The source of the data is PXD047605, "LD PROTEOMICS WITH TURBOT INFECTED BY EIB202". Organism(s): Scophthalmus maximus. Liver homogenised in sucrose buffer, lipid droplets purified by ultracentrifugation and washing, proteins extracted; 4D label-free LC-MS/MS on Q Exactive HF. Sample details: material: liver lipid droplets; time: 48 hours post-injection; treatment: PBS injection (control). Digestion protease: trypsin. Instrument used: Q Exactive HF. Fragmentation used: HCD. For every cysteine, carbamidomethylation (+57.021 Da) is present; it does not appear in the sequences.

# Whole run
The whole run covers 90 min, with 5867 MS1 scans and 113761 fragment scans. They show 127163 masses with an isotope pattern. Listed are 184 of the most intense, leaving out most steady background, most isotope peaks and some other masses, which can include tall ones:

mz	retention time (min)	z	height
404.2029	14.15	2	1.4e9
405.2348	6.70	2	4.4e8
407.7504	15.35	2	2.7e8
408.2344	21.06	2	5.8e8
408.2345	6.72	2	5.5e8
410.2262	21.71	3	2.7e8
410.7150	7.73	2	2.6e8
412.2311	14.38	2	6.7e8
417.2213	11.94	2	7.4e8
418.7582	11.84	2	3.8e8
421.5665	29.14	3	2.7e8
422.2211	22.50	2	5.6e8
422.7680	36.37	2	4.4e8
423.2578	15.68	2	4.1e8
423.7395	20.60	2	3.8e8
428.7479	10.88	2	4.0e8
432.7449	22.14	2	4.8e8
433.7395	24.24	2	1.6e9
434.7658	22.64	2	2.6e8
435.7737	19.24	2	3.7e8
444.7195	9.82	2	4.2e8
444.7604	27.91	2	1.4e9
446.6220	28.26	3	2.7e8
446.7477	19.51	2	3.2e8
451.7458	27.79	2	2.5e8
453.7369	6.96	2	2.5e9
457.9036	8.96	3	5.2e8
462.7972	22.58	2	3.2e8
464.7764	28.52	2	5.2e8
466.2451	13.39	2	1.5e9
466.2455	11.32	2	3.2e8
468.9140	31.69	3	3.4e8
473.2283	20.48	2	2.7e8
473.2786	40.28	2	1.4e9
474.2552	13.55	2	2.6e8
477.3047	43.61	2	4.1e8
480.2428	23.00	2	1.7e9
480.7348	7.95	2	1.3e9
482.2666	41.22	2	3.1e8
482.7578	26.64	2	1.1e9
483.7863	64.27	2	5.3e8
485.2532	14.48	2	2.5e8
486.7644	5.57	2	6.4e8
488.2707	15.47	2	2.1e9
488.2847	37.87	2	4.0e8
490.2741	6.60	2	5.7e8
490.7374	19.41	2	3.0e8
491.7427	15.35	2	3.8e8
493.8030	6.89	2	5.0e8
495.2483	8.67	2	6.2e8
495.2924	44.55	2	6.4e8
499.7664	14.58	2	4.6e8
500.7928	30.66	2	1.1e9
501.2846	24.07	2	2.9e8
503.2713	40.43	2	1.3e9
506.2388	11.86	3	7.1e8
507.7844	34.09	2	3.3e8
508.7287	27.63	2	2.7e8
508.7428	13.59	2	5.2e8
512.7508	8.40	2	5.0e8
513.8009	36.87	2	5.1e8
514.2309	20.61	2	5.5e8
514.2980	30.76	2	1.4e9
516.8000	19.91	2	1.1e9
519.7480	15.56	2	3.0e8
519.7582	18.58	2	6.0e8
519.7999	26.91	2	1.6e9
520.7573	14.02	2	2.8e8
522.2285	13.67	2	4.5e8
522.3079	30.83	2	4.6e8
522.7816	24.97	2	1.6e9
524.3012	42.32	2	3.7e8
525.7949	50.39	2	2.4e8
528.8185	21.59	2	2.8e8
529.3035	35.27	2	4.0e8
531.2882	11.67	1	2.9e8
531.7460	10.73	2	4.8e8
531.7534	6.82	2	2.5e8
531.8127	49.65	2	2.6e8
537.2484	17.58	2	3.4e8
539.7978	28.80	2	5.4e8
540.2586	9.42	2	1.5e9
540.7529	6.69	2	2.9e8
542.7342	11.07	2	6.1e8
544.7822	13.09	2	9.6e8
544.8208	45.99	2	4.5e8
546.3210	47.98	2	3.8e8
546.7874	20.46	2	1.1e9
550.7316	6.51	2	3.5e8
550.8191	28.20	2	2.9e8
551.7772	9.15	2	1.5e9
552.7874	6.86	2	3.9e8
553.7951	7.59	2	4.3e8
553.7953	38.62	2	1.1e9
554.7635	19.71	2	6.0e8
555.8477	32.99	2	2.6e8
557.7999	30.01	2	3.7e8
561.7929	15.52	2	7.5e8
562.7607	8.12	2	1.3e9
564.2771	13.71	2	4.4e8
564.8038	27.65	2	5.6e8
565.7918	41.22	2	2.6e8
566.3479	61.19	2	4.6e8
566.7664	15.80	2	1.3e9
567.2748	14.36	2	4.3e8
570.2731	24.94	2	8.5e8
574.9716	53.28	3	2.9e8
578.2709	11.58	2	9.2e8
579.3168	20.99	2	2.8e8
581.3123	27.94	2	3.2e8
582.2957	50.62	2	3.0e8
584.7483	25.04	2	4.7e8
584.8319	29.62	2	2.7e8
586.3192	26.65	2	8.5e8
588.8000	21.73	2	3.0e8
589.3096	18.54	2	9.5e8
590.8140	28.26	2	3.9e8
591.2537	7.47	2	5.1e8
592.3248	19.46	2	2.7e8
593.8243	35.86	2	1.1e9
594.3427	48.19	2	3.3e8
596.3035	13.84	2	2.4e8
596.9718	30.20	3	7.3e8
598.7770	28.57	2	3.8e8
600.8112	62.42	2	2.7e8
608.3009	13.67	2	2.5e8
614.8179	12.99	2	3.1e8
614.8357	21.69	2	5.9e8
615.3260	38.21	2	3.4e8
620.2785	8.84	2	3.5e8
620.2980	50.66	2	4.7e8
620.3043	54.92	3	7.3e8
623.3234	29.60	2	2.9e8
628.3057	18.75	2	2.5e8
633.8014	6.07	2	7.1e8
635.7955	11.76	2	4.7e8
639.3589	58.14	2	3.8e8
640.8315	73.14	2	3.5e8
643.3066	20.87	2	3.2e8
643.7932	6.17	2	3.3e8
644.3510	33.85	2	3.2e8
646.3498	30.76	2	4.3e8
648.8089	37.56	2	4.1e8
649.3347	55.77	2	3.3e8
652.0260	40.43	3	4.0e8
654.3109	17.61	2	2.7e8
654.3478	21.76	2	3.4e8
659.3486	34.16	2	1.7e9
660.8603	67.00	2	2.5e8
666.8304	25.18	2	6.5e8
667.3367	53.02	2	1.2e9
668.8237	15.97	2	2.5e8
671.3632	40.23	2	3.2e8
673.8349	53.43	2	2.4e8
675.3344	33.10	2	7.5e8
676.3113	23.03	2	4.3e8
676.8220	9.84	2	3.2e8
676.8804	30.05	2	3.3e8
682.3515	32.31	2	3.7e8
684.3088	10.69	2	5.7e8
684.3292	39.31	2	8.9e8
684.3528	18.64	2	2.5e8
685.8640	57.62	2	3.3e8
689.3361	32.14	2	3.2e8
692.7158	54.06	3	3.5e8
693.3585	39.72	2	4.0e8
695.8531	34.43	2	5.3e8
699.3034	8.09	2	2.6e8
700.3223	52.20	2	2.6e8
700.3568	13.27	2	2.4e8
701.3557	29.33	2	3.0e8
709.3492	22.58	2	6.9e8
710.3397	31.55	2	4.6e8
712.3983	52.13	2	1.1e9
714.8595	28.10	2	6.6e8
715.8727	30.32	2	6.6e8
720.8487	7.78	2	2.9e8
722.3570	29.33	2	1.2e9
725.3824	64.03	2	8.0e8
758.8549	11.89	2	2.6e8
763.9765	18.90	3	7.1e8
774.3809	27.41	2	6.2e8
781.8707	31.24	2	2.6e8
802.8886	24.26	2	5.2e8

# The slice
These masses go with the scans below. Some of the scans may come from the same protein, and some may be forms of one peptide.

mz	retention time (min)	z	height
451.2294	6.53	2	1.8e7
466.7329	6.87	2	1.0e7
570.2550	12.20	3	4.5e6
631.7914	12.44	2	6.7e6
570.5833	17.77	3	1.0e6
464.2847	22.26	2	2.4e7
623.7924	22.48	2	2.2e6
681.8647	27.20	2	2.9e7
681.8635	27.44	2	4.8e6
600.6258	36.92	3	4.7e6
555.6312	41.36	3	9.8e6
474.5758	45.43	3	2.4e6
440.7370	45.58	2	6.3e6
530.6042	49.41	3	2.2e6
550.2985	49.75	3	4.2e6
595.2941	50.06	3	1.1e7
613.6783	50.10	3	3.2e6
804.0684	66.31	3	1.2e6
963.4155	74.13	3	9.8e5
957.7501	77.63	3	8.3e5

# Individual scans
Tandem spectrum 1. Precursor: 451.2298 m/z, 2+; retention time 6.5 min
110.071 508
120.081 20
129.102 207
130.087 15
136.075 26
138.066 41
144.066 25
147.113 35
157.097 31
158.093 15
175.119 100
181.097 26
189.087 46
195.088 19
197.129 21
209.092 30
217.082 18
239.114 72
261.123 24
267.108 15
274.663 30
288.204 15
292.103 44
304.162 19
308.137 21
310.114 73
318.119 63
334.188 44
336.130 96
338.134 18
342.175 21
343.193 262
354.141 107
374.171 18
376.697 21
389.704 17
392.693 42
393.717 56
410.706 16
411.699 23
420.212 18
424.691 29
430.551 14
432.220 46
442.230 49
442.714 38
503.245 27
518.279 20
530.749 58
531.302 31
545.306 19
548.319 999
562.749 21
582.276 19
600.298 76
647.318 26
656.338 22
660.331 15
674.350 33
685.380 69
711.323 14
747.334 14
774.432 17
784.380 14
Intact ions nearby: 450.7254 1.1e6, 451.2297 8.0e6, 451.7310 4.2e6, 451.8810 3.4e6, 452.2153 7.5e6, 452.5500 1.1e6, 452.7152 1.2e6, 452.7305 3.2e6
Candidate sequences:
- DTHPYIR - 0.95
Peak assignments: 175.119 (y1+ +R); 288.204 (y2+ +I); 548.319 (y4+ +PY); 274.663 (y4++); 685.380 (y5+ +H); 343.193 (y5++); 393.717 (y6++ +T); 217.082 (b2+ +DT); 354.141 (b3+ +H); 158.093 (y1-NH3+); 336.130 (b3-H2O+); 189.087 (a2+); 442.714 (prec-NH3++); 239.114 (int(TH)); 261.123 (int(PY)); 110.071 (immonium H); 136.075 (immonium Y)

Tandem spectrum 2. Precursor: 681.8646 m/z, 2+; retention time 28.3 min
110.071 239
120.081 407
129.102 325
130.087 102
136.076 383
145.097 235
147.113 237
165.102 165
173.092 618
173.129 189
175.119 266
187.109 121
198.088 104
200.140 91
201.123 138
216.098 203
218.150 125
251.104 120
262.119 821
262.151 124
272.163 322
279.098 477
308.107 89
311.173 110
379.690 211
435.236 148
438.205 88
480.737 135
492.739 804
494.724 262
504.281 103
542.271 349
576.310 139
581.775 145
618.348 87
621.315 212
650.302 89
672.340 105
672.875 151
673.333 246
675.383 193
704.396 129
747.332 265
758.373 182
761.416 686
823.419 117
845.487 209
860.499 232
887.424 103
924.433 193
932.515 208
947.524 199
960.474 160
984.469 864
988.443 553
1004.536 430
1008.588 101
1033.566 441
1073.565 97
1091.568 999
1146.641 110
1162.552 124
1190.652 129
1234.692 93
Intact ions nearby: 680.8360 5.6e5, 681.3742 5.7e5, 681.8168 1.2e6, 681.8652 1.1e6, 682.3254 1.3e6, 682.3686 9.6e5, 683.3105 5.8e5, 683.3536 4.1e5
Candidate sequences:
- TAVSGSVGTVLESR - 0.99
Peak assignments: 175.119 (y1+ +R); 262.151 (y2+ +S); 504.281 (y4+ +LE); 704.396 (y6+ +TV); 761.416 (y7+ +G); 860.499 (y8+ +V); 947.524 (y9+ +S); 1004.536 (y10+ +G); 1091.568 (y11+ +S); 1190.652 (y12+ +V); 173.092 (b2+ +TA); 272.163 (b3+ +V); 1073.565 (y11-H2O+); 145.097 (a2+)
Apparently also in the isolation window: YDVPEHWYPR (2+, m/z 681.32): 279.098 (b2+); 435.236 (y3+); 621.315 (y4+); 758.373 (y5+); 887.424 (y6+); 984.469 (y7+)

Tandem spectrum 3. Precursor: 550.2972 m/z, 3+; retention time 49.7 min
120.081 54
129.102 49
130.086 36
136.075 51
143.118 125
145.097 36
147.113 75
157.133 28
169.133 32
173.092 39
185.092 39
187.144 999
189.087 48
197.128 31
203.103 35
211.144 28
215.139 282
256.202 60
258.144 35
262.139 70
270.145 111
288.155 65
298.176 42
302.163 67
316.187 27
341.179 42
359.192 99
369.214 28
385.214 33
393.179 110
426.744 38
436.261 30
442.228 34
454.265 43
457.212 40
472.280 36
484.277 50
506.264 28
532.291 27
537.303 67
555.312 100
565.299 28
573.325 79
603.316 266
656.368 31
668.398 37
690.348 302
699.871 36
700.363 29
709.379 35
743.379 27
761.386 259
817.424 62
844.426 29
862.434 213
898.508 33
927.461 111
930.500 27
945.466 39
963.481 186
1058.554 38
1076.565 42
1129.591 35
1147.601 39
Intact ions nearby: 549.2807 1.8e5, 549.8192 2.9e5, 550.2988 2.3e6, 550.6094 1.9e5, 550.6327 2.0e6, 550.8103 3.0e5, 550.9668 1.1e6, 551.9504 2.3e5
Candidate sequences:
- TITSVALTTASPIMDK - 0.99
Peak assignments: 147.113 (y1+ +K); 262.139 (y2+ +D); 393.179 (y3+ +M); 506.264 (y4+ +I); 603.316 (y5+ +P); 302.163 (y5++); 690.348 (y6+ +S); 761.386 (y7+ +A); 862.434 (y8+ +T); 963.481 (y9+ +T); 1076.565 (y10+ +L); 1147.601 (y11+ +A); 215.139 (b2+ +TI); 316.187 (b3+ +T); 573.325 (b6+ +SVA); 129.102 (y1-H2O+); 130.086 (y1-NH3+); 743.379 (y7-H2O+); 844.426 (y8-H2O+); 945.466 (y9-H2O+); 1058.554 (y10-H2O+); 1129.591 (y11-H2O+); 565.299 (y11-H2O++); 197.128 (b2-H2O+); 298.176 (b3-H2O+); 484.277 (b5-H2O+); 555.312 (b6-H2O+); 668.398 (b7-H2O+); 187.144 (a2+); 145.097 (int(TA-CO)); 173.092 (int(TA)); 185.092 (int(SP)); 189.087 (int(TS)); 203.103 (int(TT)); 211.144 (int(PI)); 258.144 (int(SVA)); 270.145 (int(TSV-H2O)); 288.155 (int(TSV)); 359.192 (int(TSVA)); 369.214 (int(ASPI)); 457.212 (int(PIMD))

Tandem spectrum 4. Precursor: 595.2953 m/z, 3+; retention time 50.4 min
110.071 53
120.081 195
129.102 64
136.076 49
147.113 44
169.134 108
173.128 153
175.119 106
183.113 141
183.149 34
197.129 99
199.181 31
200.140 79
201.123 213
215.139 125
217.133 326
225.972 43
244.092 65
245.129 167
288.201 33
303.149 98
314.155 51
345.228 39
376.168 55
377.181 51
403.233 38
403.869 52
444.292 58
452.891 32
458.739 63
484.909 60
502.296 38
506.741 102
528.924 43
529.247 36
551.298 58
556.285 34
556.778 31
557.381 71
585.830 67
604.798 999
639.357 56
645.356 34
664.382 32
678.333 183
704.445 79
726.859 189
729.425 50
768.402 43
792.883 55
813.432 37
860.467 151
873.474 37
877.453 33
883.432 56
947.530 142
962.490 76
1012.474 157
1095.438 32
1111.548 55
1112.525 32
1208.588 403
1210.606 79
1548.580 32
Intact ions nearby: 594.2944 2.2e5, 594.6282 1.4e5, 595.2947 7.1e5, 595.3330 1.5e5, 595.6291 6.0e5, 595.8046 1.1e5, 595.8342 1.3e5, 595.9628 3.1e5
Candidate sequences:
- VTMPFPVEDEHVLDR - 0.99
Peak assignments: 175.119 (y1+ +R); 403.233 (y3+ +LD); 502.296 (y4+ +V); 639.357 (y5+ +H); 768.402 (y6+ +E); 883.432 (y7+ +D); 1012.474 (y8+ +E); 506.741 (y8++); 1111.548 (y9+ +V); 1208.588 (y10+ +P); 604.798 (y10++); 678.333 (y11++ +F); 726.859 (y12++ +P); 484.909 (y12+++); 201.123 (b2+ +VT); 183.113 (b2-H2O+); 314.155 (b3-H2O+); 173.128 (a2+); 169.134 (int(PV-CO)); 197.129 (int(PV)); 217.133 (int(PF-CO)); 245.129 (int(PF)); 376.168 (int(MPF)); 110.071 (immonium H); 120.081 (immonium F)

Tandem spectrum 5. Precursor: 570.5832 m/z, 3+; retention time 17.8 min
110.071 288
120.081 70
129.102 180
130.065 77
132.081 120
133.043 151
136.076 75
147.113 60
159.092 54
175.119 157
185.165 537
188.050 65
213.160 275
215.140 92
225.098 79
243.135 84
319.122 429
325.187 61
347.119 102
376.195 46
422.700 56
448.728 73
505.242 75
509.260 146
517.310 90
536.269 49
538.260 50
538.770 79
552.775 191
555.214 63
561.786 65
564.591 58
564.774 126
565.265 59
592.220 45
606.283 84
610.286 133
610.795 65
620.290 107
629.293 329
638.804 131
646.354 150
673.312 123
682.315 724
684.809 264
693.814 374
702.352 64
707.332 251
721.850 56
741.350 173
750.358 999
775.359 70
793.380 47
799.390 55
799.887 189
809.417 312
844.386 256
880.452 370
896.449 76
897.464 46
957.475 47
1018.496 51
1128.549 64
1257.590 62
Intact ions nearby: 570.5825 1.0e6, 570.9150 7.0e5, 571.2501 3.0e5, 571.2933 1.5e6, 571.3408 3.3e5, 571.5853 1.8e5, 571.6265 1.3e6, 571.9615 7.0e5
Candidate sequences:
- CWSGN[Deamidated]SHAYETIQR - 0.99
Peak assignments: 175.119 (y1+ +R); 517.310 (y4+ +TIQ); 646.354 (y5+ +E); 809.417 (y6+ +Y); 880.452 (y7+ +A); 509.260 (y8++ +H); 552.775 (y9++ +S); 610.286 (y10++ +N[Deamidated]); 638.804 (y11++ +G); 682.315 (y12++ +S); 775.359 (y13++ +W); 347.119 (b2+ +CW); 673.312 (y12-H2O++); 133.043 (a1+); 319.122 (a2+); 110.071 (immonium H); 136.076 (immonium Y); 159.092 (immonium W)

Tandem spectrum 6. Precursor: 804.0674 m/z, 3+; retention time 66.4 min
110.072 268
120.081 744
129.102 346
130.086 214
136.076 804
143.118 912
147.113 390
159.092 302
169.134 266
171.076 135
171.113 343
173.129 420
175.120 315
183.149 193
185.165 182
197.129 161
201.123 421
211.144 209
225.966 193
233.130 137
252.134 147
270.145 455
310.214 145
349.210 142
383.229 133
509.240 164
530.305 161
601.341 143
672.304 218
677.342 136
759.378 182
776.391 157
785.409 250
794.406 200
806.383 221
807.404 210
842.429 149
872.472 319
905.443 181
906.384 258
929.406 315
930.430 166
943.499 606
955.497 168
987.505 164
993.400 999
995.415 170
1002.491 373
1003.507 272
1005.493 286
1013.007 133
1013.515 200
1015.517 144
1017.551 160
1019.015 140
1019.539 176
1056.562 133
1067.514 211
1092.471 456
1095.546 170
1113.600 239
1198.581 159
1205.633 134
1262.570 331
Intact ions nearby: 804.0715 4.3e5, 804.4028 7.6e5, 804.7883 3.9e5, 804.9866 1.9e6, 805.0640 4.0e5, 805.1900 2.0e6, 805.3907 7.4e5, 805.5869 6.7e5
Candidate sequences:
- VTSLPLVSSTYGLVSSM[Oxidation]YCTTK - 0.99
Peak assignments: 147.113 (y1+ +K); 349.210 (y3+ +TT); 509.240 (y4+ +C); 672.304 (y5+ +Y); 906.384 (y7+ +SM[Oxidation]); 993.400 (y8+ +S); 1092.471 (y9+ +V); 1262.570 (y11+ +GL); 1005.493 (y18++); 201.123 (b2+ +VT); 1205.633 (b12+); 129.102 (y1-H2O+); 130.086 (y1-NH3+); 929.406 (y8-CH4SO+); 1198.581 (y11-CH4SO+); 270.145 (b3-H2O+); 383.229 (b4-H2O+); 173.129 (a2+); 310.214 (int(PLV)); 136.076 (immonium Y)

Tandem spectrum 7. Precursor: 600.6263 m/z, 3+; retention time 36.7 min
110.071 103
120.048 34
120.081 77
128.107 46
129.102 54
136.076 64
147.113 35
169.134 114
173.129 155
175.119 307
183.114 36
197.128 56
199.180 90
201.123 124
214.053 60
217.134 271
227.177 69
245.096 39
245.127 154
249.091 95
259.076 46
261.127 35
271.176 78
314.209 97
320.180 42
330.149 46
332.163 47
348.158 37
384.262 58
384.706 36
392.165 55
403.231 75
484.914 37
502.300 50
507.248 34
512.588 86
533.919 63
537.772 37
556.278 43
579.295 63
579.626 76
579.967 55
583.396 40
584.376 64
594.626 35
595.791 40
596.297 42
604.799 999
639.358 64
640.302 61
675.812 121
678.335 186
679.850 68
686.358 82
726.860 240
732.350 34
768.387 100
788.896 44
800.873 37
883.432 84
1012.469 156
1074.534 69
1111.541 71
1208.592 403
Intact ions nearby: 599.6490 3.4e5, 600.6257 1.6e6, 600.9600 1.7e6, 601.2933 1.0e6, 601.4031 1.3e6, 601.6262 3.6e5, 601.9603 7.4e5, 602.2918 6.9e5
Compared with scan 4, the neutral mass is about 15.99 Da heavier. Shared peaks include scan 4's y5+, y7+, y8+, y9+, y10+, y10++, y11++ and y12++.
Candidate sequences:
- VTM[Oxidation]PFPVEDEHVLDR - 0.99
Peak assignments: 175.119 (y1+ +R); 403.231 (y3+ +LD); 502.300 (y4+ +V); 639.358 (y5+ +H); 320.180 (y5++); 384.706 (y6++ +E); 883.432 (y7+ +D); 1012.469 (y8+ +E); 1111.541 (y9+ +V); 556.278 (y9++); 1208.592 (y10+ +P); 604.799 (y10++); 678.335 (y11++ +F); 726.860 (y12++ +P); 533.919 (y13+++ +M[Oxidation]); 201.123 (b2+ +VT); 348.158 (b3+ +M[Oxidation]); 595.791 (y10-H2O++); 183.114 (b2-H2O+); 330.149 (b3-H2O+); 173.129 (a2+); 579.295 (prec-CH4SO+++); 594.626 (prec-H2O+++); 169.134 (int(PV-CO)); 197.128 (int(PV)); 217.134 (int(PF-CO)); 245.096 (int(M[Oxidation]P)); 245.127 (int(PF)); 249.091 (int(TM[Oxidation])); 392.165 (int(M[Oxidation]PF)); 110.071 (immonium H); 120.081 (immonium F); 579.626 (prec-CH4SO+++ iso1); 596.297 (y10-H2O++ iso1)

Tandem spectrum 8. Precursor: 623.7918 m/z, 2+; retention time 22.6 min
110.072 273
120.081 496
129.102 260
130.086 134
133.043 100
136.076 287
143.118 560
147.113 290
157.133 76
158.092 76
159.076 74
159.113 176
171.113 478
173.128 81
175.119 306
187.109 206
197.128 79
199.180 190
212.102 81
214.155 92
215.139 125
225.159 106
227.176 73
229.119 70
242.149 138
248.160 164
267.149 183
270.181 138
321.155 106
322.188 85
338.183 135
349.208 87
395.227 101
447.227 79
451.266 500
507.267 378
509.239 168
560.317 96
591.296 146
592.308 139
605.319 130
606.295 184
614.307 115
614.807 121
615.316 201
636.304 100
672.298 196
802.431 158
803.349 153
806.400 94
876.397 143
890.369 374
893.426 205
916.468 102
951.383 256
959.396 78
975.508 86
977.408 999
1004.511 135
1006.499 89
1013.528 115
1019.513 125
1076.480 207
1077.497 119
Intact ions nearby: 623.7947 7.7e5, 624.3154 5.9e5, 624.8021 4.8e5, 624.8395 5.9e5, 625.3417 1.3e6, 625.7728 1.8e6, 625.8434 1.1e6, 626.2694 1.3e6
Compared with scan 6, this peptide measures about 1163.61 Da lighter. Recurring here: scan 6's y1+, y3+, y4+ and y5+.
Candidate sequences:
- GLVSSMYCTTK - 0.99
Peak assignments: 147.113 (y1+ +K); 248.160 (y2+ +T); 349.208 (y3+ +T); 509.239 (y4+ +C); 672.298 (y5+ +Y); 803.349 (y6+ +M); 890.369 (y7+ +S); 977.408 (y8+ +S); 1076.480 (y9+ +V); 171.113 (b2+ +GL); 270.181 (b3+ +V); 129.102 (y1-H2O+); 130.086 (y1-NH3+); 959.396 (y8-H2O+); 143.118 (a2+); 133.043 (immonium C(cam)); 136.076 (immonium Y)

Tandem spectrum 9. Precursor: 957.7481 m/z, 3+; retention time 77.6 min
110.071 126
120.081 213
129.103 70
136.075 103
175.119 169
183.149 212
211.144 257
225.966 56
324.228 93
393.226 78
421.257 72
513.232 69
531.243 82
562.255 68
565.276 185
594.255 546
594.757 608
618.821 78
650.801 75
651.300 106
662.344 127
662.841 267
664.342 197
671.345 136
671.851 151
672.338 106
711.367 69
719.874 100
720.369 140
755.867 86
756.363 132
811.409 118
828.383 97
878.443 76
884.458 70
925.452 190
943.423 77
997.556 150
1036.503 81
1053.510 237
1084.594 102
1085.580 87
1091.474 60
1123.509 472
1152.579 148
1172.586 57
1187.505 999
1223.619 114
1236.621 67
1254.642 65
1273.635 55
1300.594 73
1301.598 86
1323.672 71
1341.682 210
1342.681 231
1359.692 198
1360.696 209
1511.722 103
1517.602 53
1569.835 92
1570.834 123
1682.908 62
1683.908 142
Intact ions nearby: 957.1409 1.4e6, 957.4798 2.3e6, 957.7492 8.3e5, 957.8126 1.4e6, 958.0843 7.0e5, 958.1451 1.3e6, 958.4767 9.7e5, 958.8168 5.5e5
Candidate sequences:
- ETSNVYDGSAFCADMAVQNFVGDAFR - 0.90
Peak assignments: 175.119 (y1+ +R); 393.226 (y3+ +AF); 565.276 (y5+ +GD); 664.342 (y6+ +V); 811.409 (y7+ +F); 925.452 (y8+ +N); 1053.510 (y9+ +Q); 1152.579 (y10+ +V); 1223.619 (y11+ +A); 531.243 (b5+); 1517.602 (b14+); 1036.503 (y9-NH3+); 513.232 (b5-H2O+); 120.081 (immonium F); 136.075 (immonium Y)
Apparently also in the isolation window: IIFHPEFLSSTSPLLPM[Oxidation]DYEDFVR (3+, m/z 957.14): 421.257 (y3+); 943.423 (y7+); 997.556 (b8+); 1187.505 (y9+); 1300.594 (y10+); 1359.692 (b12+); 1569.835 (b14+); 1682.908 (b15+)

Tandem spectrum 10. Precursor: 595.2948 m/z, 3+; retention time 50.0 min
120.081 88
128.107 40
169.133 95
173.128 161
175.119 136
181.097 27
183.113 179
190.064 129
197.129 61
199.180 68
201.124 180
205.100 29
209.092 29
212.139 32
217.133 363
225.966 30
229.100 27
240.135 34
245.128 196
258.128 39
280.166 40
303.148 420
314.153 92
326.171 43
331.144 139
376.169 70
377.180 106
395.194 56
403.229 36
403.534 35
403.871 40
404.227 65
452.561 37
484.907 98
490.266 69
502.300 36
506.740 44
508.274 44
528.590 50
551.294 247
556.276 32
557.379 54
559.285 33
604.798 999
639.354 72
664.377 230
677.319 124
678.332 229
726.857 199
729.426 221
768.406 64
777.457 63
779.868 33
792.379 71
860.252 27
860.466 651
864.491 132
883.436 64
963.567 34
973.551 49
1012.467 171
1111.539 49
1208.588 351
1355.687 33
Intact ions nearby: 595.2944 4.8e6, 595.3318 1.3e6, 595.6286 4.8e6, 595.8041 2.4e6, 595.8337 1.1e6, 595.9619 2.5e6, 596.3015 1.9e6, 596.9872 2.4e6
The same precursor as scan 4 and at about the same time. Shared peaks include scan 4's y8+, y8++, y9+, y10+, y10++, y11++, y12++ and y12+++.
Candidate sequences:
- VTMPFPVEDEHVLDR - 0.99
Peak assignments: 175.119 (y1+ +R); 403.229 (y3+ +LD); 502.300 (y4+ +V); 639.354 (y5+ +H); 768.406 (y6+ +E); 883.436 (y7+ +D); 1012.467 (y8+ +E); 506.740 (y8++); 1111.539 (y9+ +V); 556.276 (y9++); 1208.588 (y10+ +P); 604.798 (y10++); 678.332 (y11++ +F); 726.857 (y12++ +P); 484.907 (y12+++); 792.379 (y13++ +M); 528.590 (y13+++); 201.124 (b2+ +VT); 183.113 (b2-H2O+); 314.153 (b3-H2O+); 173.128 (a2+); 169.133 (int(PV-CO)); 197.129 (int(PV)); 217.133 (int(PF-CO)); 229.100 (int(MP)); 245.128 (int(PF)); 376.169 (int(MPF)); 120.081 (immonium F)
Apparently also in the isolation window: EPVSLIFTAGR (2+, m/z 595.33): 326.171 (b3+); 404.227 (y4+); 551.294 (y5+); 664.377 (y6+); 777.457 (y7+); 864.491 (y8+); 963.567 (y9+)

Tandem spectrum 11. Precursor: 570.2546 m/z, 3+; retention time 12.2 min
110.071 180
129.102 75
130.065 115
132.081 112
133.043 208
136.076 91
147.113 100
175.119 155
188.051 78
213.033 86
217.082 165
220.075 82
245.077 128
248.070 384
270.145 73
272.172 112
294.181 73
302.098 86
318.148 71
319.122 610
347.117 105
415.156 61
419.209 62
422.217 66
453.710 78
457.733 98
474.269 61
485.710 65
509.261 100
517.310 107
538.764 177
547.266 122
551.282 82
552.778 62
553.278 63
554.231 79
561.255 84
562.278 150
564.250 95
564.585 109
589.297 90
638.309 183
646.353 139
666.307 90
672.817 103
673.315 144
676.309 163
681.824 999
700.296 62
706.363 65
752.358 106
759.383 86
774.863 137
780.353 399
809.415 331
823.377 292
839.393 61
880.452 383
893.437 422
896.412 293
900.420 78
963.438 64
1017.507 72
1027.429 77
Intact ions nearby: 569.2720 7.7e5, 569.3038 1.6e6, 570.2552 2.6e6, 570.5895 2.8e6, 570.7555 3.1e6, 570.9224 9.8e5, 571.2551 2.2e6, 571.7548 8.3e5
Compared with scan 5, the neutral mass is about 0.99 Da lighter. Shared peaks include scan 5's b2+, y1+, y4+, y5+, y6+, y7+, y8++ and y9++. Moved by the same mass, divided by the ion's charge: scan 5's y11++ to 638.309, y12++ to 681.824, y13++ to 774.863.
Candidate sequences:
- CWSGNSHAYETIQR - 0.99
Peak assignments: 175.119 (y1+ +R); 517.310 (y4+ +TIQ); 646.353 (y5+ +E); 809.415 (y6+ +Y); 880.452 (y7+ +A); 1017.507 (y8+ +H); 509.261 (y8++); 552.778 (y9++ +S); 638.309 (y11++ +GN); 681.824 (y12++ +S); 774.863 (y13++ +W); 347.117 (b2+ +CW); 415.156 (b7++); 672.817 (y12-H2O++); 673.315 (y12-NH3++); 133.043 (a1+); 319.122 (a2+); 564.250 (prec-H2O+++); 564.585 (prec-NH3+++); 110.071 (immonium H); 136.076 (immonium Y); 553.278 (y9++ iso1)
Apparently also in the isolation window: LGM[Oxidation]FEQM[Oxidation]PR (2+, m/z 570.76): 272.172 (y2+); 318.148 (b3+); 419.209 (y3+); 547.266 (y4+); 676.309 (y5+); 823.377 (y6+); 1027.429 (y8+)

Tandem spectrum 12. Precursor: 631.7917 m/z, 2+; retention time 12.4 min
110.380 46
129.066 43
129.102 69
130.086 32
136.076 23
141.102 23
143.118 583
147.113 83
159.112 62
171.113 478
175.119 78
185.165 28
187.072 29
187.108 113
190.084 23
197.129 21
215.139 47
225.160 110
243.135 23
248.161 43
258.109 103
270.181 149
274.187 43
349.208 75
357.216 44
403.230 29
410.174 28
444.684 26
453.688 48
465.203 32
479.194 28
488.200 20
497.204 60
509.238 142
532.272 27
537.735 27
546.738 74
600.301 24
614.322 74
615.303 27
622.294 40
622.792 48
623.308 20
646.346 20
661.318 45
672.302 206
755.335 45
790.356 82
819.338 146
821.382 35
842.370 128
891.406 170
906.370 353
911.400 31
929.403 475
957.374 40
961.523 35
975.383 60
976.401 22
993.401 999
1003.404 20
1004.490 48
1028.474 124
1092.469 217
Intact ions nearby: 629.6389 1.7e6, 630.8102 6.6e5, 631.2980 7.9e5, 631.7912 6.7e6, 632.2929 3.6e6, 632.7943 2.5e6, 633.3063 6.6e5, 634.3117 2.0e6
Against scan 8, the neutral mass is about 16.00 Da heavier. Shared peaks include scan 8's b2+, b3+, y1+, y2+, y3+, y4+ and y5+. Moved by the same mass: scan 8's y6+ to 819.338, y7+ to 906.370, y8+ to 993.401, y9+ to 1092.469.
Candidate sequences:
- GLVSSM[Oxidation]YCTTK - 0.99
Peak assignments: 147.113 (y1+ +K); 248.161 (y2+ +T); 349.208 (y3+ +T); 509.238 (y4+ +C); 672.302 (y5+ +Y); 819.338 (y6+ +M[Oxidation]); 410.174 (y6++); 906.370 (y7+ +S); 453.688 (y7++); 993.401 (y8+ +S); 497.204 (y8++); 1092.469 (y9+ +V); 546.738 (y9++); 171.113 (b2+ +GL); 270.181 (b3+ +V); 357.216 (b4+ +S); 129.102 (y1-H2O+); 130.086 (y1-NH3+); 755.335 (y6-CH4SO+); 842.370 (y7-CH4SO+); 444.684 (y7-H2O++); 929.403 (y8-CH4SO+); 975.383 (y8-H2O+); 465.203 (y8-CH4SO++); 488.200 (y8-H2O++); 1028.474 (y9-CH4SO+); 537.735 (y9-H2O++); 143.118 (a2+); 622.792 (prec-H2O++); 159.112 (int(VS-CO)); 187.108 (int(VS)); 136.076 (immonium Y)

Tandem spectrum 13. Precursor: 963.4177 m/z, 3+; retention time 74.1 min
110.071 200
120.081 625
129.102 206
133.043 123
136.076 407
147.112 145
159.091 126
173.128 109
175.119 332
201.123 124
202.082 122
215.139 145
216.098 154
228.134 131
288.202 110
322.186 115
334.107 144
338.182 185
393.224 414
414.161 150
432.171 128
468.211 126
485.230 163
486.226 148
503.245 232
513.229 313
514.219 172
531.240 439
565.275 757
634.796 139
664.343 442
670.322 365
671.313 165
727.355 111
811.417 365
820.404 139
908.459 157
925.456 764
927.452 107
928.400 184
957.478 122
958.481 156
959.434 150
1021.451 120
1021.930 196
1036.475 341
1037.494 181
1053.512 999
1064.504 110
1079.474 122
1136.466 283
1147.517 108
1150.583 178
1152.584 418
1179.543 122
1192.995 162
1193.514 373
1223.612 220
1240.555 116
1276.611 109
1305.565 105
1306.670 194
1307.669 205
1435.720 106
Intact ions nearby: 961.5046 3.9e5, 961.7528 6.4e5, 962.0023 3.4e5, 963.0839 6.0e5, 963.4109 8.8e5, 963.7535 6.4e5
Candidate sequences:
- ETSNVYDGSAFCADM[Oxidation]AVQNFVGDAFR as its M+1 isotope - 0.90
Peak assignments: 175.119 (y1+ +R); 322.186 (y2+ +F); 393.224 (y3+ +A); 565.275 (y5+ +GD); 664.343 (y6+ +V); 811.417 (y7+ +F); 925.456 (y8+ +N); 1053.512 (y9+ +Q); 1152.584 (y10+ +V); 1223.612 (y11+ +A); 432.171 (b4+); 531.240 (b5+ +V); 1036.475 (y9-NH3+); 959.434 (y17-NH3++); 414.161 (b4-H2O+); 513.229 (b5-H2O+); 514.219 (b5-NH3+); 503.245 (a5+); 202.082 (int(SN)); 216.098 (int(GSA)); 228.134 (int(VQ)); 334.107 (int(ADM[Oxidation])); 120.081 (immonium F); 133.043 (immonium C(cam)); 136.076 (immonium Y)

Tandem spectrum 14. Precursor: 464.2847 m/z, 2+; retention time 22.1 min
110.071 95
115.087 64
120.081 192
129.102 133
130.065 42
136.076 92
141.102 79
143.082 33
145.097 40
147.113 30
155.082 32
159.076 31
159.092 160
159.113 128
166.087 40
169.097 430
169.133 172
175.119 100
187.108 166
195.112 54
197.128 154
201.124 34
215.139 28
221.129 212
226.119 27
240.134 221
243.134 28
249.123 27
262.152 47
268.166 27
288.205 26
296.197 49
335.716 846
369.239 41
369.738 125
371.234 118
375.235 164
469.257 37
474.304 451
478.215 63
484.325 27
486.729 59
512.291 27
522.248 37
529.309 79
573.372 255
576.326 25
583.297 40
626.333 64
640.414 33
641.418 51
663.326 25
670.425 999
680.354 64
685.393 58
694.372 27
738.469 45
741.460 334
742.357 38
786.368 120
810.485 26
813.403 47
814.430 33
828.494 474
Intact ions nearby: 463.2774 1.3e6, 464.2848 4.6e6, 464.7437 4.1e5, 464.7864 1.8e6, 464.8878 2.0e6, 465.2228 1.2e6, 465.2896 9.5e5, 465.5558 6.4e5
Candidate sequences:
- VSAPVVISR - 0.99
Peak assignments: 175.119 (y1+ +R); 262.152 (y2+ +S); 375.235 (y3+ +I); 474.304 (y4+ +V); 573.372 (y5+ +V); 670.425 (y6+ +P); 335.716 (y6++); 741.460 (y7+ +A); 371.234 (y7++); 828.494 (y8+ +S); 187.108 (b2+ +VS); 810.485 (y8-H2O+); 169.097 (b2-H2O+); 240.134 (b3-H2O+); 159.113 (a2+); 159.076 (int(SA)); 169.133 (int(PV-CO)); 197.128 (int(PV)); 201.124 (int(IS)); 268.166 (int(APV)); 296.197 (int(PVV))

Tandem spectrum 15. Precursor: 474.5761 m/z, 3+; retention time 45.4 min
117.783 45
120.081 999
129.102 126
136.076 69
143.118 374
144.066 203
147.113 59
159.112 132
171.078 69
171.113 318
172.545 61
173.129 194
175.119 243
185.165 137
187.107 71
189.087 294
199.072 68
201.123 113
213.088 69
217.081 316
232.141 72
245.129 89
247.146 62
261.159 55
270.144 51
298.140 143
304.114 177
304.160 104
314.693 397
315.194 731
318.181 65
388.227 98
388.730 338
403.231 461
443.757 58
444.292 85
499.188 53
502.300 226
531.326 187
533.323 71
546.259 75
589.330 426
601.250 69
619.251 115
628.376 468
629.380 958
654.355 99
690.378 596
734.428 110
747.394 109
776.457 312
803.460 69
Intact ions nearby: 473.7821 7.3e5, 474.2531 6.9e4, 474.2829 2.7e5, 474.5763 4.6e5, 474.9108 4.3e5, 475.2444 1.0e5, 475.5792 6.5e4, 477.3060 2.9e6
Candidate sequences:
- DTVSDTLTSVVER - 0.99
Peak assignments: 175.119 (y1+ +R); 304.160 (y2+ +E); 403.231 (y3+ +V); 502.300 (y4+ +V); 589.330 (y5+ +S); 690.378 (y6+ +T); 803.460 (y7+ +L); 217.081 (b2+ +DT); 619.251 (b6+); 443.757 (y8-H2O++); 199.072 (b2-H2O+); 298.140 (b3-H2O+); 601.250 (b6-H2O+); 189.087 (a2+); 304.114 (int(SDT))

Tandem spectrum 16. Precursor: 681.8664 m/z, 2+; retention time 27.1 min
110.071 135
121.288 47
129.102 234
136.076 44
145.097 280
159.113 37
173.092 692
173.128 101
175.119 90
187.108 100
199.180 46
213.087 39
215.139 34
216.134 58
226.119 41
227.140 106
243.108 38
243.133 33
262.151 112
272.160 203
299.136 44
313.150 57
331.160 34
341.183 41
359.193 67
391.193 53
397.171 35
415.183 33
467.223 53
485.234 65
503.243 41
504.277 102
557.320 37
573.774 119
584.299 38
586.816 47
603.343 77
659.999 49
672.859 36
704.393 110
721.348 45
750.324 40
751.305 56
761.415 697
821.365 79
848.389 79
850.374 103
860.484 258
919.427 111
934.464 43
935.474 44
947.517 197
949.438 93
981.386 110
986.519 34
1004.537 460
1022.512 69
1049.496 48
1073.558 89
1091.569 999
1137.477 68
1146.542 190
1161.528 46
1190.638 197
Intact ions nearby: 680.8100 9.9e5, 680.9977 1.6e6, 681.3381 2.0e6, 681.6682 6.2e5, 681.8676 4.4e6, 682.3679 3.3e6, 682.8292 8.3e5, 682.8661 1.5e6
The same precursor as scan 2. Shared peaks include that scan's y4+, y6+, y7+, y8+, y9+, y10+, y11+ and y12+.
Candidate sequences:
- TAVSGSVGTVLESR - 0.99
Peak assignments: 175.119 (y1+ +R); 262.151 (y2+ +S); 391.193 (y3+ +E); 504.277 (y4+ +L); 603.343 (y5+ +V); 704.393 (y6+ +T); 761.415 (y7+ +G); 860.484 (y8+ +V); 947.517 (y9+ +S); 1004.537 (y10+ +G); 1091.569 (y11+ +S); 1190.638 (y12+ +V); 173.092 (b2+ +TA); 272.160 (b3+ +V); 359.193 (b4+ +S); 503.243 (b6+ +GS); 986.519 (y10-H2O+); 1073.558 (y11-H2O+); 586.816 (y12-H2O++); 341.183 (b4-H2O+); 485.234 (b6-H2O+); 584.299 (b7-H2O+); 145.097 (a2+); 672.859 (prec-H2O++); 159.113 (int(VS-CO)); 187.108 (int(VS)); 215.139 (int(LE-CO)); 243.133 (int(LE)); 331.160 (int(VSGS))

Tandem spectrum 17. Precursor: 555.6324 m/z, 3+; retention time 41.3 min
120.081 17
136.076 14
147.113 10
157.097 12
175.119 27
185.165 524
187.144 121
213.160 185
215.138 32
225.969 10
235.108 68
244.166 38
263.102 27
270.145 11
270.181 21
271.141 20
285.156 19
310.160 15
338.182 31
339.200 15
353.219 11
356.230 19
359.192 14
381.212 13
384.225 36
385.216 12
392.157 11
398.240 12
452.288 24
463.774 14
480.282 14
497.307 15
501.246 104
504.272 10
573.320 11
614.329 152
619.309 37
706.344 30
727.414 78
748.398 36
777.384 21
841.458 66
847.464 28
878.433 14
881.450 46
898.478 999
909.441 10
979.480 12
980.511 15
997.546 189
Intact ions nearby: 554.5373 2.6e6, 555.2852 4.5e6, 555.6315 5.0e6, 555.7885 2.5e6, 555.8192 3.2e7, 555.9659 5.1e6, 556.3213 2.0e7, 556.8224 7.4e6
Against scan 3, the neutral mass is about 16.01 Da heavier. Recurring here: scan 3's b2+, b6+ and y1+. Shifted by that mass, divided by the ion's charge: scan 3's y5+ to 619.309, y5++ to 310.160, y6+ to 706.344, y7+ to 777.384, y8+ to 878.433.
Candidate sequences:
- TITSVALTTASPIM[Oxidation]DK - 0.90
Peak assignments: 147.113 (y1+ +K); 619.309 (y5+); 310.160 (y5++); 706.344 (y6+ +S); 777.384 (y7+ +A); 878.433 (y8+ +T); 979.480 (y9+ +T); 215.138 (b2+ +TI); 573.320 (b6+); 385.216 (b4-H2O+); 187.144 (a2+)
Apparently also in the isolation window: IVGNLLYYR (2+, m/z 555.82): 175.119 (y1+); 213.160 (b2+); 270.181 (b3+); 338.182 (y2+); 384.225 (b4+); 497.307 (b5+); 501.246 (y3+); 614.329 (y4+); 727.414 (y5+); 841.458 (y6+); 898.478 (y7+); 997.546 (y8+)

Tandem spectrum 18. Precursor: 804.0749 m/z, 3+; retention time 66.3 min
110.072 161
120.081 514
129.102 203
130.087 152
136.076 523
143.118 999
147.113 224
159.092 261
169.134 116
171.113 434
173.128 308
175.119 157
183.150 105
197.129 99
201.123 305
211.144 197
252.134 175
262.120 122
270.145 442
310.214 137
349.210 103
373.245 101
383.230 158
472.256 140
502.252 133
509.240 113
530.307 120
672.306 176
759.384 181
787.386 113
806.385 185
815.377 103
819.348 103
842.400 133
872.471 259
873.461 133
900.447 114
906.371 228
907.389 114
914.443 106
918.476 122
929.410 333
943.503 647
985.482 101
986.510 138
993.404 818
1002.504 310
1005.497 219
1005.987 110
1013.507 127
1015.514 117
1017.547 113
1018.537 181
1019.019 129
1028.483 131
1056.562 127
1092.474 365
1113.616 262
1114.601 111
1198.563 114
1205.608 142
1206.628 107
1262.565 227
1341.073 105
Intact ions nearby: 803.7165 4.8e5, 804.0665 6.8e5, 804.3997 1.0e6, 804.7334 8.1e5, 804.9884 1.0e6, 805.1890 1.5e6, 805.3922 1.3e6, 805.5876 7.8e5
Same precursor as scan 6 and at about the same time. Recurring here: that scan's y3+, y4+, y5+, y7+, y8+, y9+, y11+ and y18++.
Candidate sequences:
- VTSLPLVSSTYGLVSSM[Oxidation]YCTTK - 0.90
Peak assignments: 147.113 (y1+ +K); 349.210 (y3+ +TT); 509.240 (y4+ +C); 672.306 (y5+ +Y); 819.348 (y6+ +M[Oxidation]); 906.371 (y7+ +S); 993.404 (y8+ +S); 1092.474 (y9+ +V); 1262.565 (y11+ +GL); 1005.497 (y18++); 201.123 (b2+ +VT); 129.102 (y1-H2O+); 130.087 (y1-NH3+); 929.410 (y8-CH4SO+); 270.145 (b3-H2O+); 383.230 (b4-H2O+); 173.128 (a2+); 1205.608 (prec++); 310.214 (int(PLV)); 136.076 (immonium Y)

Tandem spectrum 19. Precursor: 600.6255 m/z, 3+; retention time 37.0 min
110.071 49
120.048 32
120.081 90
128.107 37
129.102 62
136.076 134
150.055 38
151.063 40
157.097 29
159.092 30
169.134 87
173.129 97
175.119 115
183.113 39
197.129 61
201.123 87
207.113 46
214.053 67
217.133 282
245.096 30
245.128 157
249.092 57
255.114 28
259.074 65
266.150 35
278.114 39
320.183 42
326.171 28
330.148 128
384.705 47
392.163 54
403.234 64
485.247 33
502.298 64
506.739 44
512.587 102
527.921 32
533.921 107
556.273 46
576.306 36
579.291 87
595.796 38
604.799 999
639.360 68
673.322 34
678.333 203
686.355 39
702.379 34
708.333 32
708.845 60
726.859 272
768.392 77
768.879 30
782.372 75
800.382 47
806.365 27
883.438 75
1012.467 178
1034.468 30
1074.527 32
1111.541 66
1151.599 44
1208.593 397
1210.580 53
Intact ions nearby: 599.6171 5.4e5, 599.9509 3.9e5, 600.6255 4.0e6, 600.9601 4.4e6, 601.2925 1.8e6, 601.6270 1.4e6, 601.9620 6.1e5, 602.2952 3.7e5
The same precursor as scan 7 and at about the same time. Shared peaks include scan 7's y8+, y9+, y9++, y10+, y10++, y11++, y12++ and y13+++.
Candidate sequences:
- VTM[Oxidation]PFPVEDEHVLDR - 0.99
Peak assignments: 175.119 (y1+ +R); 403.234 (y3+ +LD); 502.298 (y4+ +V); 639.360 (y5+ +H); 320.183 (y5++); 768.392 (y6+ +E); 384.705 (y6++); 883.438 (y7+ +D); 1012.467 (y8+ +E); 506.739 (y8++); 1111.541 (y9+ +V); 556.273 (y9++); 1208.593 (y10+ +P); 604.799 (y10++); 678.333 (y11++ +F); 726.859 (y12++ +P); 800.382 (y13++ +M[Oxidation]); 533.921 (y13+++); 201.123 (b2+ +VT); 595.796 (y10-H2O++); 183.113 (b2-H2O+); 330.148 (b3-H2O+); 173.129 (a2+); 579.291 (prec-CH4SO+++); 169.134 (int(PV-CO)); 197.129 (int(PV)); 217.133 (int(PF-CO)); 245.096 (int(M[Oxidation]P)); 245.128 (int(PF)); 249.092 (int(TM[Oxidation])); 326.171 (int(PVE)); 392.163 (int(M[Oxidation]PF)); 110.071 (immonium H); 120.081 (immonium F)

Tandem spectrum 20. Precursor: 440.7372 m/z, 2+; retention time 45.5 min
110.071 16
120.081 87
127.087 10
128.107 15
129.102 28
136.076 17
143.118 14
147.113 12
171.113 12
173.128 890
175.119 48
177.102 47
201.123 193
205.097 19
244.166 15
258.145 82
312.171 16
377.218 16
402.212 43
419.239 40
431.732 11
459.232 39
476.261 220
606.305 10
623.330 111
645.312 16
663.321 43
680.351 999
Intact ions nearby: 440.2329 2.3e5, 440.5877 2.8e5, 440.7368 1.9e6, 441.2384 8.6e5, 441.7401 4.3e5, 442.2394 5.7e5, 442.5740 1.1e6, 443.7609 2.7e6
Candidate sequences:
- SLGFGPFR - 0.99
Peak assignments: 175.119 (y1+ +R); 419.239 (y3+ +PF); 476.261 (y4+ +G); 623.330 (y5+ +F); 312.171 (y5++); 680.351 (y6+ +G); 201.123 (b2+ +SL); 258.145 (b3+ +G); 402.212 (y3-NH3+); 459.232 (y4-NH3+); 606.305 (y5-NH3+); 663.321 (y6-NH3+); 173.128 (a2+); 431.732 (prec-H2O++); 143.118 (int(LG-CO)); 171.113 (int(LG)); 177.102 (int(GF-CO)); 205.097 (int(GF)); 120.081 (immonium F)

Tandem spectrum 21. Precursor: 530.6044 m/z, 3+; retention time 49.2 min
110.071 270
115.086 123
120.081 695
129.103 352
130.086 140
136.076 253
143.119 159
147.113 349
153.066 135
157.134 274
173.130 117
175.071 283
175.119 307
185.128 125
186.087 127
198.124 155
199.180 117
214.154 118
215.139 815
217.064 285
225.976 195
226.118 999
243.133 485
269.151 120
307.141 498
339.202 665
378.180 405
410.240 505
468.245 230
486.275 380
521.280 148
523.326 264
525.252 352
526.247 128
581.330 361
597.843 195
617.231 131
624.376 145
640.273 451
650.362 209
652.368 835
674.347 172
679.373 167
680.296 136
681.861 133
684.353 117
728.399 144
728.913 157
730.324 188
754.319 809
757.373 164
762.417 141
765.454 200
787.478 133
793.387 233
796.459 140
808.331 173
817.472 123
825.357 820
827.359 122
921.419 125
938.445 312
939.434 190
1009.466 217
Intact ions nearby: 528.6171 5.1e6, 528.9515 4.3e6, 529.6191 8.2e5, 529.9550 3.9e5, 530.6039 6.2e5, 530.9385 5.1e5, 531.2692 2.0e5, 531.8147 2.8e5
Candidate sequences:
- LEPQIAIANDFACK - 0.99
Peak assignments: 147.113 (y1+ +K); 307.141 (y2+ +C); 378.180 (y3+ +A); 525.252 (y4+ +F); 640.273 (y5+ +D); 754.319 (y6+ +N); 825.357 (y7+ +A); 938.445 (y8+ +I); 1009.466 (y9+ +A); 674.347 (y12++ +PQI); 243.133 (b2+ +LE); 468.245 (b4+ +PQ); 581.330 (b5+ +I); 652.368 (b6+ +A); 765.454 (b7+ +I); 129.103 (y1-H2O+); 130.086 (y1-NH3+); 808.331 (y7-NH3+); 921.419 (y8-NH3+); 215.139 (a2+); 624.376 (a6+); 157.134 (int(IA-CO)); 185.128 (int(IA)); 186.087 (int(AN)); 198.124 (int(PQ-CO)); 226.118 (int(PQ)); 339.202 (int(PQI)); 410.240 (int(PQIA)); 523.326 (int(PQIAI)); 120.081 (immonium F)

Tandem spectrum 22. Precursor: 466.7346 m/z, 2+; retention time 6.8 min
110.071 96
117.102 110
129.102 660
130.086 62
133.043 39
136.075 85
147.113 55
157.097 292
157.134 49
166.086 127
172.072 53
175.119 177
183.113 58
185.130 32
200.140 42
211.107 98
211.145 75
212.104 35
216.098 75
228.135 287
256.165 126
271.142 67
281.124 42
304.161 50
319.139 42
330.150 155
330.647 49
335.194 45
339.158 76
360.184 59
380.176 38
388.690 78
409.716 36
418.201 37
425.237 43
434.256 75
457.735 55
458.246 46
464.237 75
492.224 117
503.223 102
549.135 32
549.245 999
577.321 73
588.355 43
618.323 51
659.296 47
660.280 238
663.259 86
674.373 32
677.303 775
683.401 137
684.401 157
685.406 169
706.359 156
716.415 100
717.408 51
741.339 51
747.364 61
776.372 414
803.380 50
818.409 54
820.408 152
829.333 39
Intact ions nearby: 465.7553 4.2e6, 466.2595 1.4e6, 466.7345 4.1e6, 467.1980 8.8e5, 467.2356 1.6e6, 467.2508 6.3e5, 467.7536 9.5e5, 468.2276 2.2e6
Candidate sequences:
- GVVQGGMER - 0.99
Peak assignments: 175.119 (y1+ +R); 304.161 (y2+ +E); 492.224 (y4+ +GM); 549.245 (y5+ +G); 677.303 (y6+ +Q); 339.158 (y6++); 776.372 (y7+ +V); 388.690 (y7++); 157.097 (b2+ +GV); 256.165 (b3+ +V); 659.296 (y6-H2O+); 660.280 (y6-NH3+); 330.150 (y6-H2O++); 380.176 (y7-NH3++); 129.102 (a2+); 200.140 (int(VQ-CO)); 228.135 (int(VQ))

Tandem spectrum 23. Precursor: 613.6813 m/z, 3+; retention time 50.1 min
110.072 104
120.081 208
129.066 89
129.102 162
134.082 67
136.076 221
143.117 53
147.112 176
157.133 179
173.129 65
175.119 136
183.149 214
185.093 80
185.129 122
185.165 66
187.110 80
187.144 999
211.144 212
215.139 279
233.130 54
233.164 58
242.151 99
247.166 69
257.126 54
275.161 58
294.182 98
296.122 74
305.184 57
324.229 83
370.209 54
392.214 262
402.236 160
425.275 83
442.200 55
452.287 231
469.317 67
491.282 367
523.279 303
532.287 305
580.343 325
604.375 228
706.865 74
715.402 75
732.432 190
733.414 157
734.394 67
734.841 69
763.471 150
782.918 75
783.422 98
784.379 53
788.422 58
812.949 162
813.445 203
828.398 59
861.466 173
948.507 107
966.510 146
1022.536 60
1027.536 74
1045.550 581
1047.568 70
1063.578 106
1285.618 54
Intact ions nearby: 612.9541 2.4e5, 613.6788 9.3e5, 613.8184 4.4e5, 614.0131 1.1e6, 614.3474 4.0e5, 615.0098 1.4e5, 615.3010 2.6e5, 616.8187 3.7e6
Candidate sequences:
- TLPILQQPSEQIVSSAK - 0.99
Peak assignments: 147.112 (y1+ +K); 305.184 (y3+ +SA); 392.214 (y4+ +S); 491.282 (y5+ +V); 732.432 (y7+ +QI); 861.466 (y8+ +E); 948.507 (y9+ +S); 1045.550 (y10+ +P); 523.279 (y10++); 812.949 (y15++); 215.139 (b2+ +TL); 425.275 (b4+ +PI); 129.102 (y1-H2O+); 715.402 (y7-NH3+); 1027.536 (y10-H2O+); 294.182 (b3-H2O+); 187.144 (a2+); 183.149 (int(LP-CO)); 185.093 (int(PS)); 211.144 (int(LP)); 242.151 (int(LQ)); 257.126 (int(QQ)); 324.229 (int(LPI)); 370.209 (int(LQQ)); 452.287 (int(PILQ)); 580.343 (int(PILQQ)); 813.445 (y15++ iso1)

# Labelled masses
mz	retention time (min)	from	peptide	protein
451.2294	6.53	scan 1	DTHPYIR	plin2
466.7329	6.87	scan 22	GVVQGGMER	plin2
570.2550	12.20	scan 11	CWSGNSHAYETIQR	Protein transport protein SEC61 subunit alpha (A0A6A4SLM3)
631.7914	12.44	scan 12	GLVSSM[Oxidation]YCTTK	plin2
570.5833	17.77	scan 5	CWSGN[Deamidated]SHAYETIQR	Protein transport protein SEC61 subunit alpha (A0A6A4SLM3)
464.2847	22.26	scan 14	VSAPVVISR	Protein transport protein SEC61 subunit alpha (A0A6A4SLM3)
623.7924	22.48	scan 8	GLVSSMYCTTK	plin2
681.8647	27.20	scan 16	TAVSGSVGTVLESR	plin2
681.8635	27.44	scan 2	TAVSGSVGTVLESR	plin2
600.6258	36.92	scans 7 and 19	VTM[Oxidation]PFPVEDEHVLDR	Protein transport protein SEC61 subunit alpha (A0A6A4SLM3)
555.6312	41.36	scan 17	TITSVALTTASPIM[Oxidation]DK	plin2
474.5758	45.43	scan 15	DTVSDTLTSVVER	plin2
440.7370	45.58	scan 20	SLGFGPFR	Protein transport protein SEC61 subunit alpha (A0A6A4SLM3)
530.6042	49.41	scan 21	LEPQIAIANDFACK	plin2
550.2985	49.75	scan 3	TITSVALTTASPIMDK	plin2
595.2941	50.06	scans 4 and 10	VTMPFPVEDEHVLDR	Protein transport protein SEC61 subunit alpha (A0A6A4SLM3)
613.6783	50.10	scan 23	TLPILQQPSEQIVSSAK	plin2
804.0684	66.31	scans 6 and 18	VTSLPLVSSTYGLVSSM[Oxidation]YCTTK	plin2
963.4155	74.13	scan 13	ETSNVYDGSAFCADM[Oxidation]AVQNFVGDAFR as its M+1 isotope	Protein transport protein SEC61 subunit alpha (A0A6A4SLM3)
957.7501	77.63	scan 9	ETSNVYDGSAFCADMAVQNFVGDAFR	Protein transport protein SEC61 subunit alpha (A0A6A4SLM3)

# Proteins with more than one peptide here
- Scans 1, 2, 3, 6, 8, 12, 15, 16, 17, 18, 21, 22 and 23: 9 peptides of Perilipin (plin2, A0A8D3CW46). These scans cover residues 29-57, 69-98, 106-122, 141-153, 156-164 and 167-180 of its 463 residues.
- Scans 4, 5, 7, 9, 10, 11, 13, 14, 19 and 20: 5 peptides of Protein transport protein SEC61 subunit alpha (F2P81_012741, A0A6A4SLM3). These scans cover residues 829-836, 920-928, 942-967, 1020-1033 and 1043-1057 of its 1061 residues.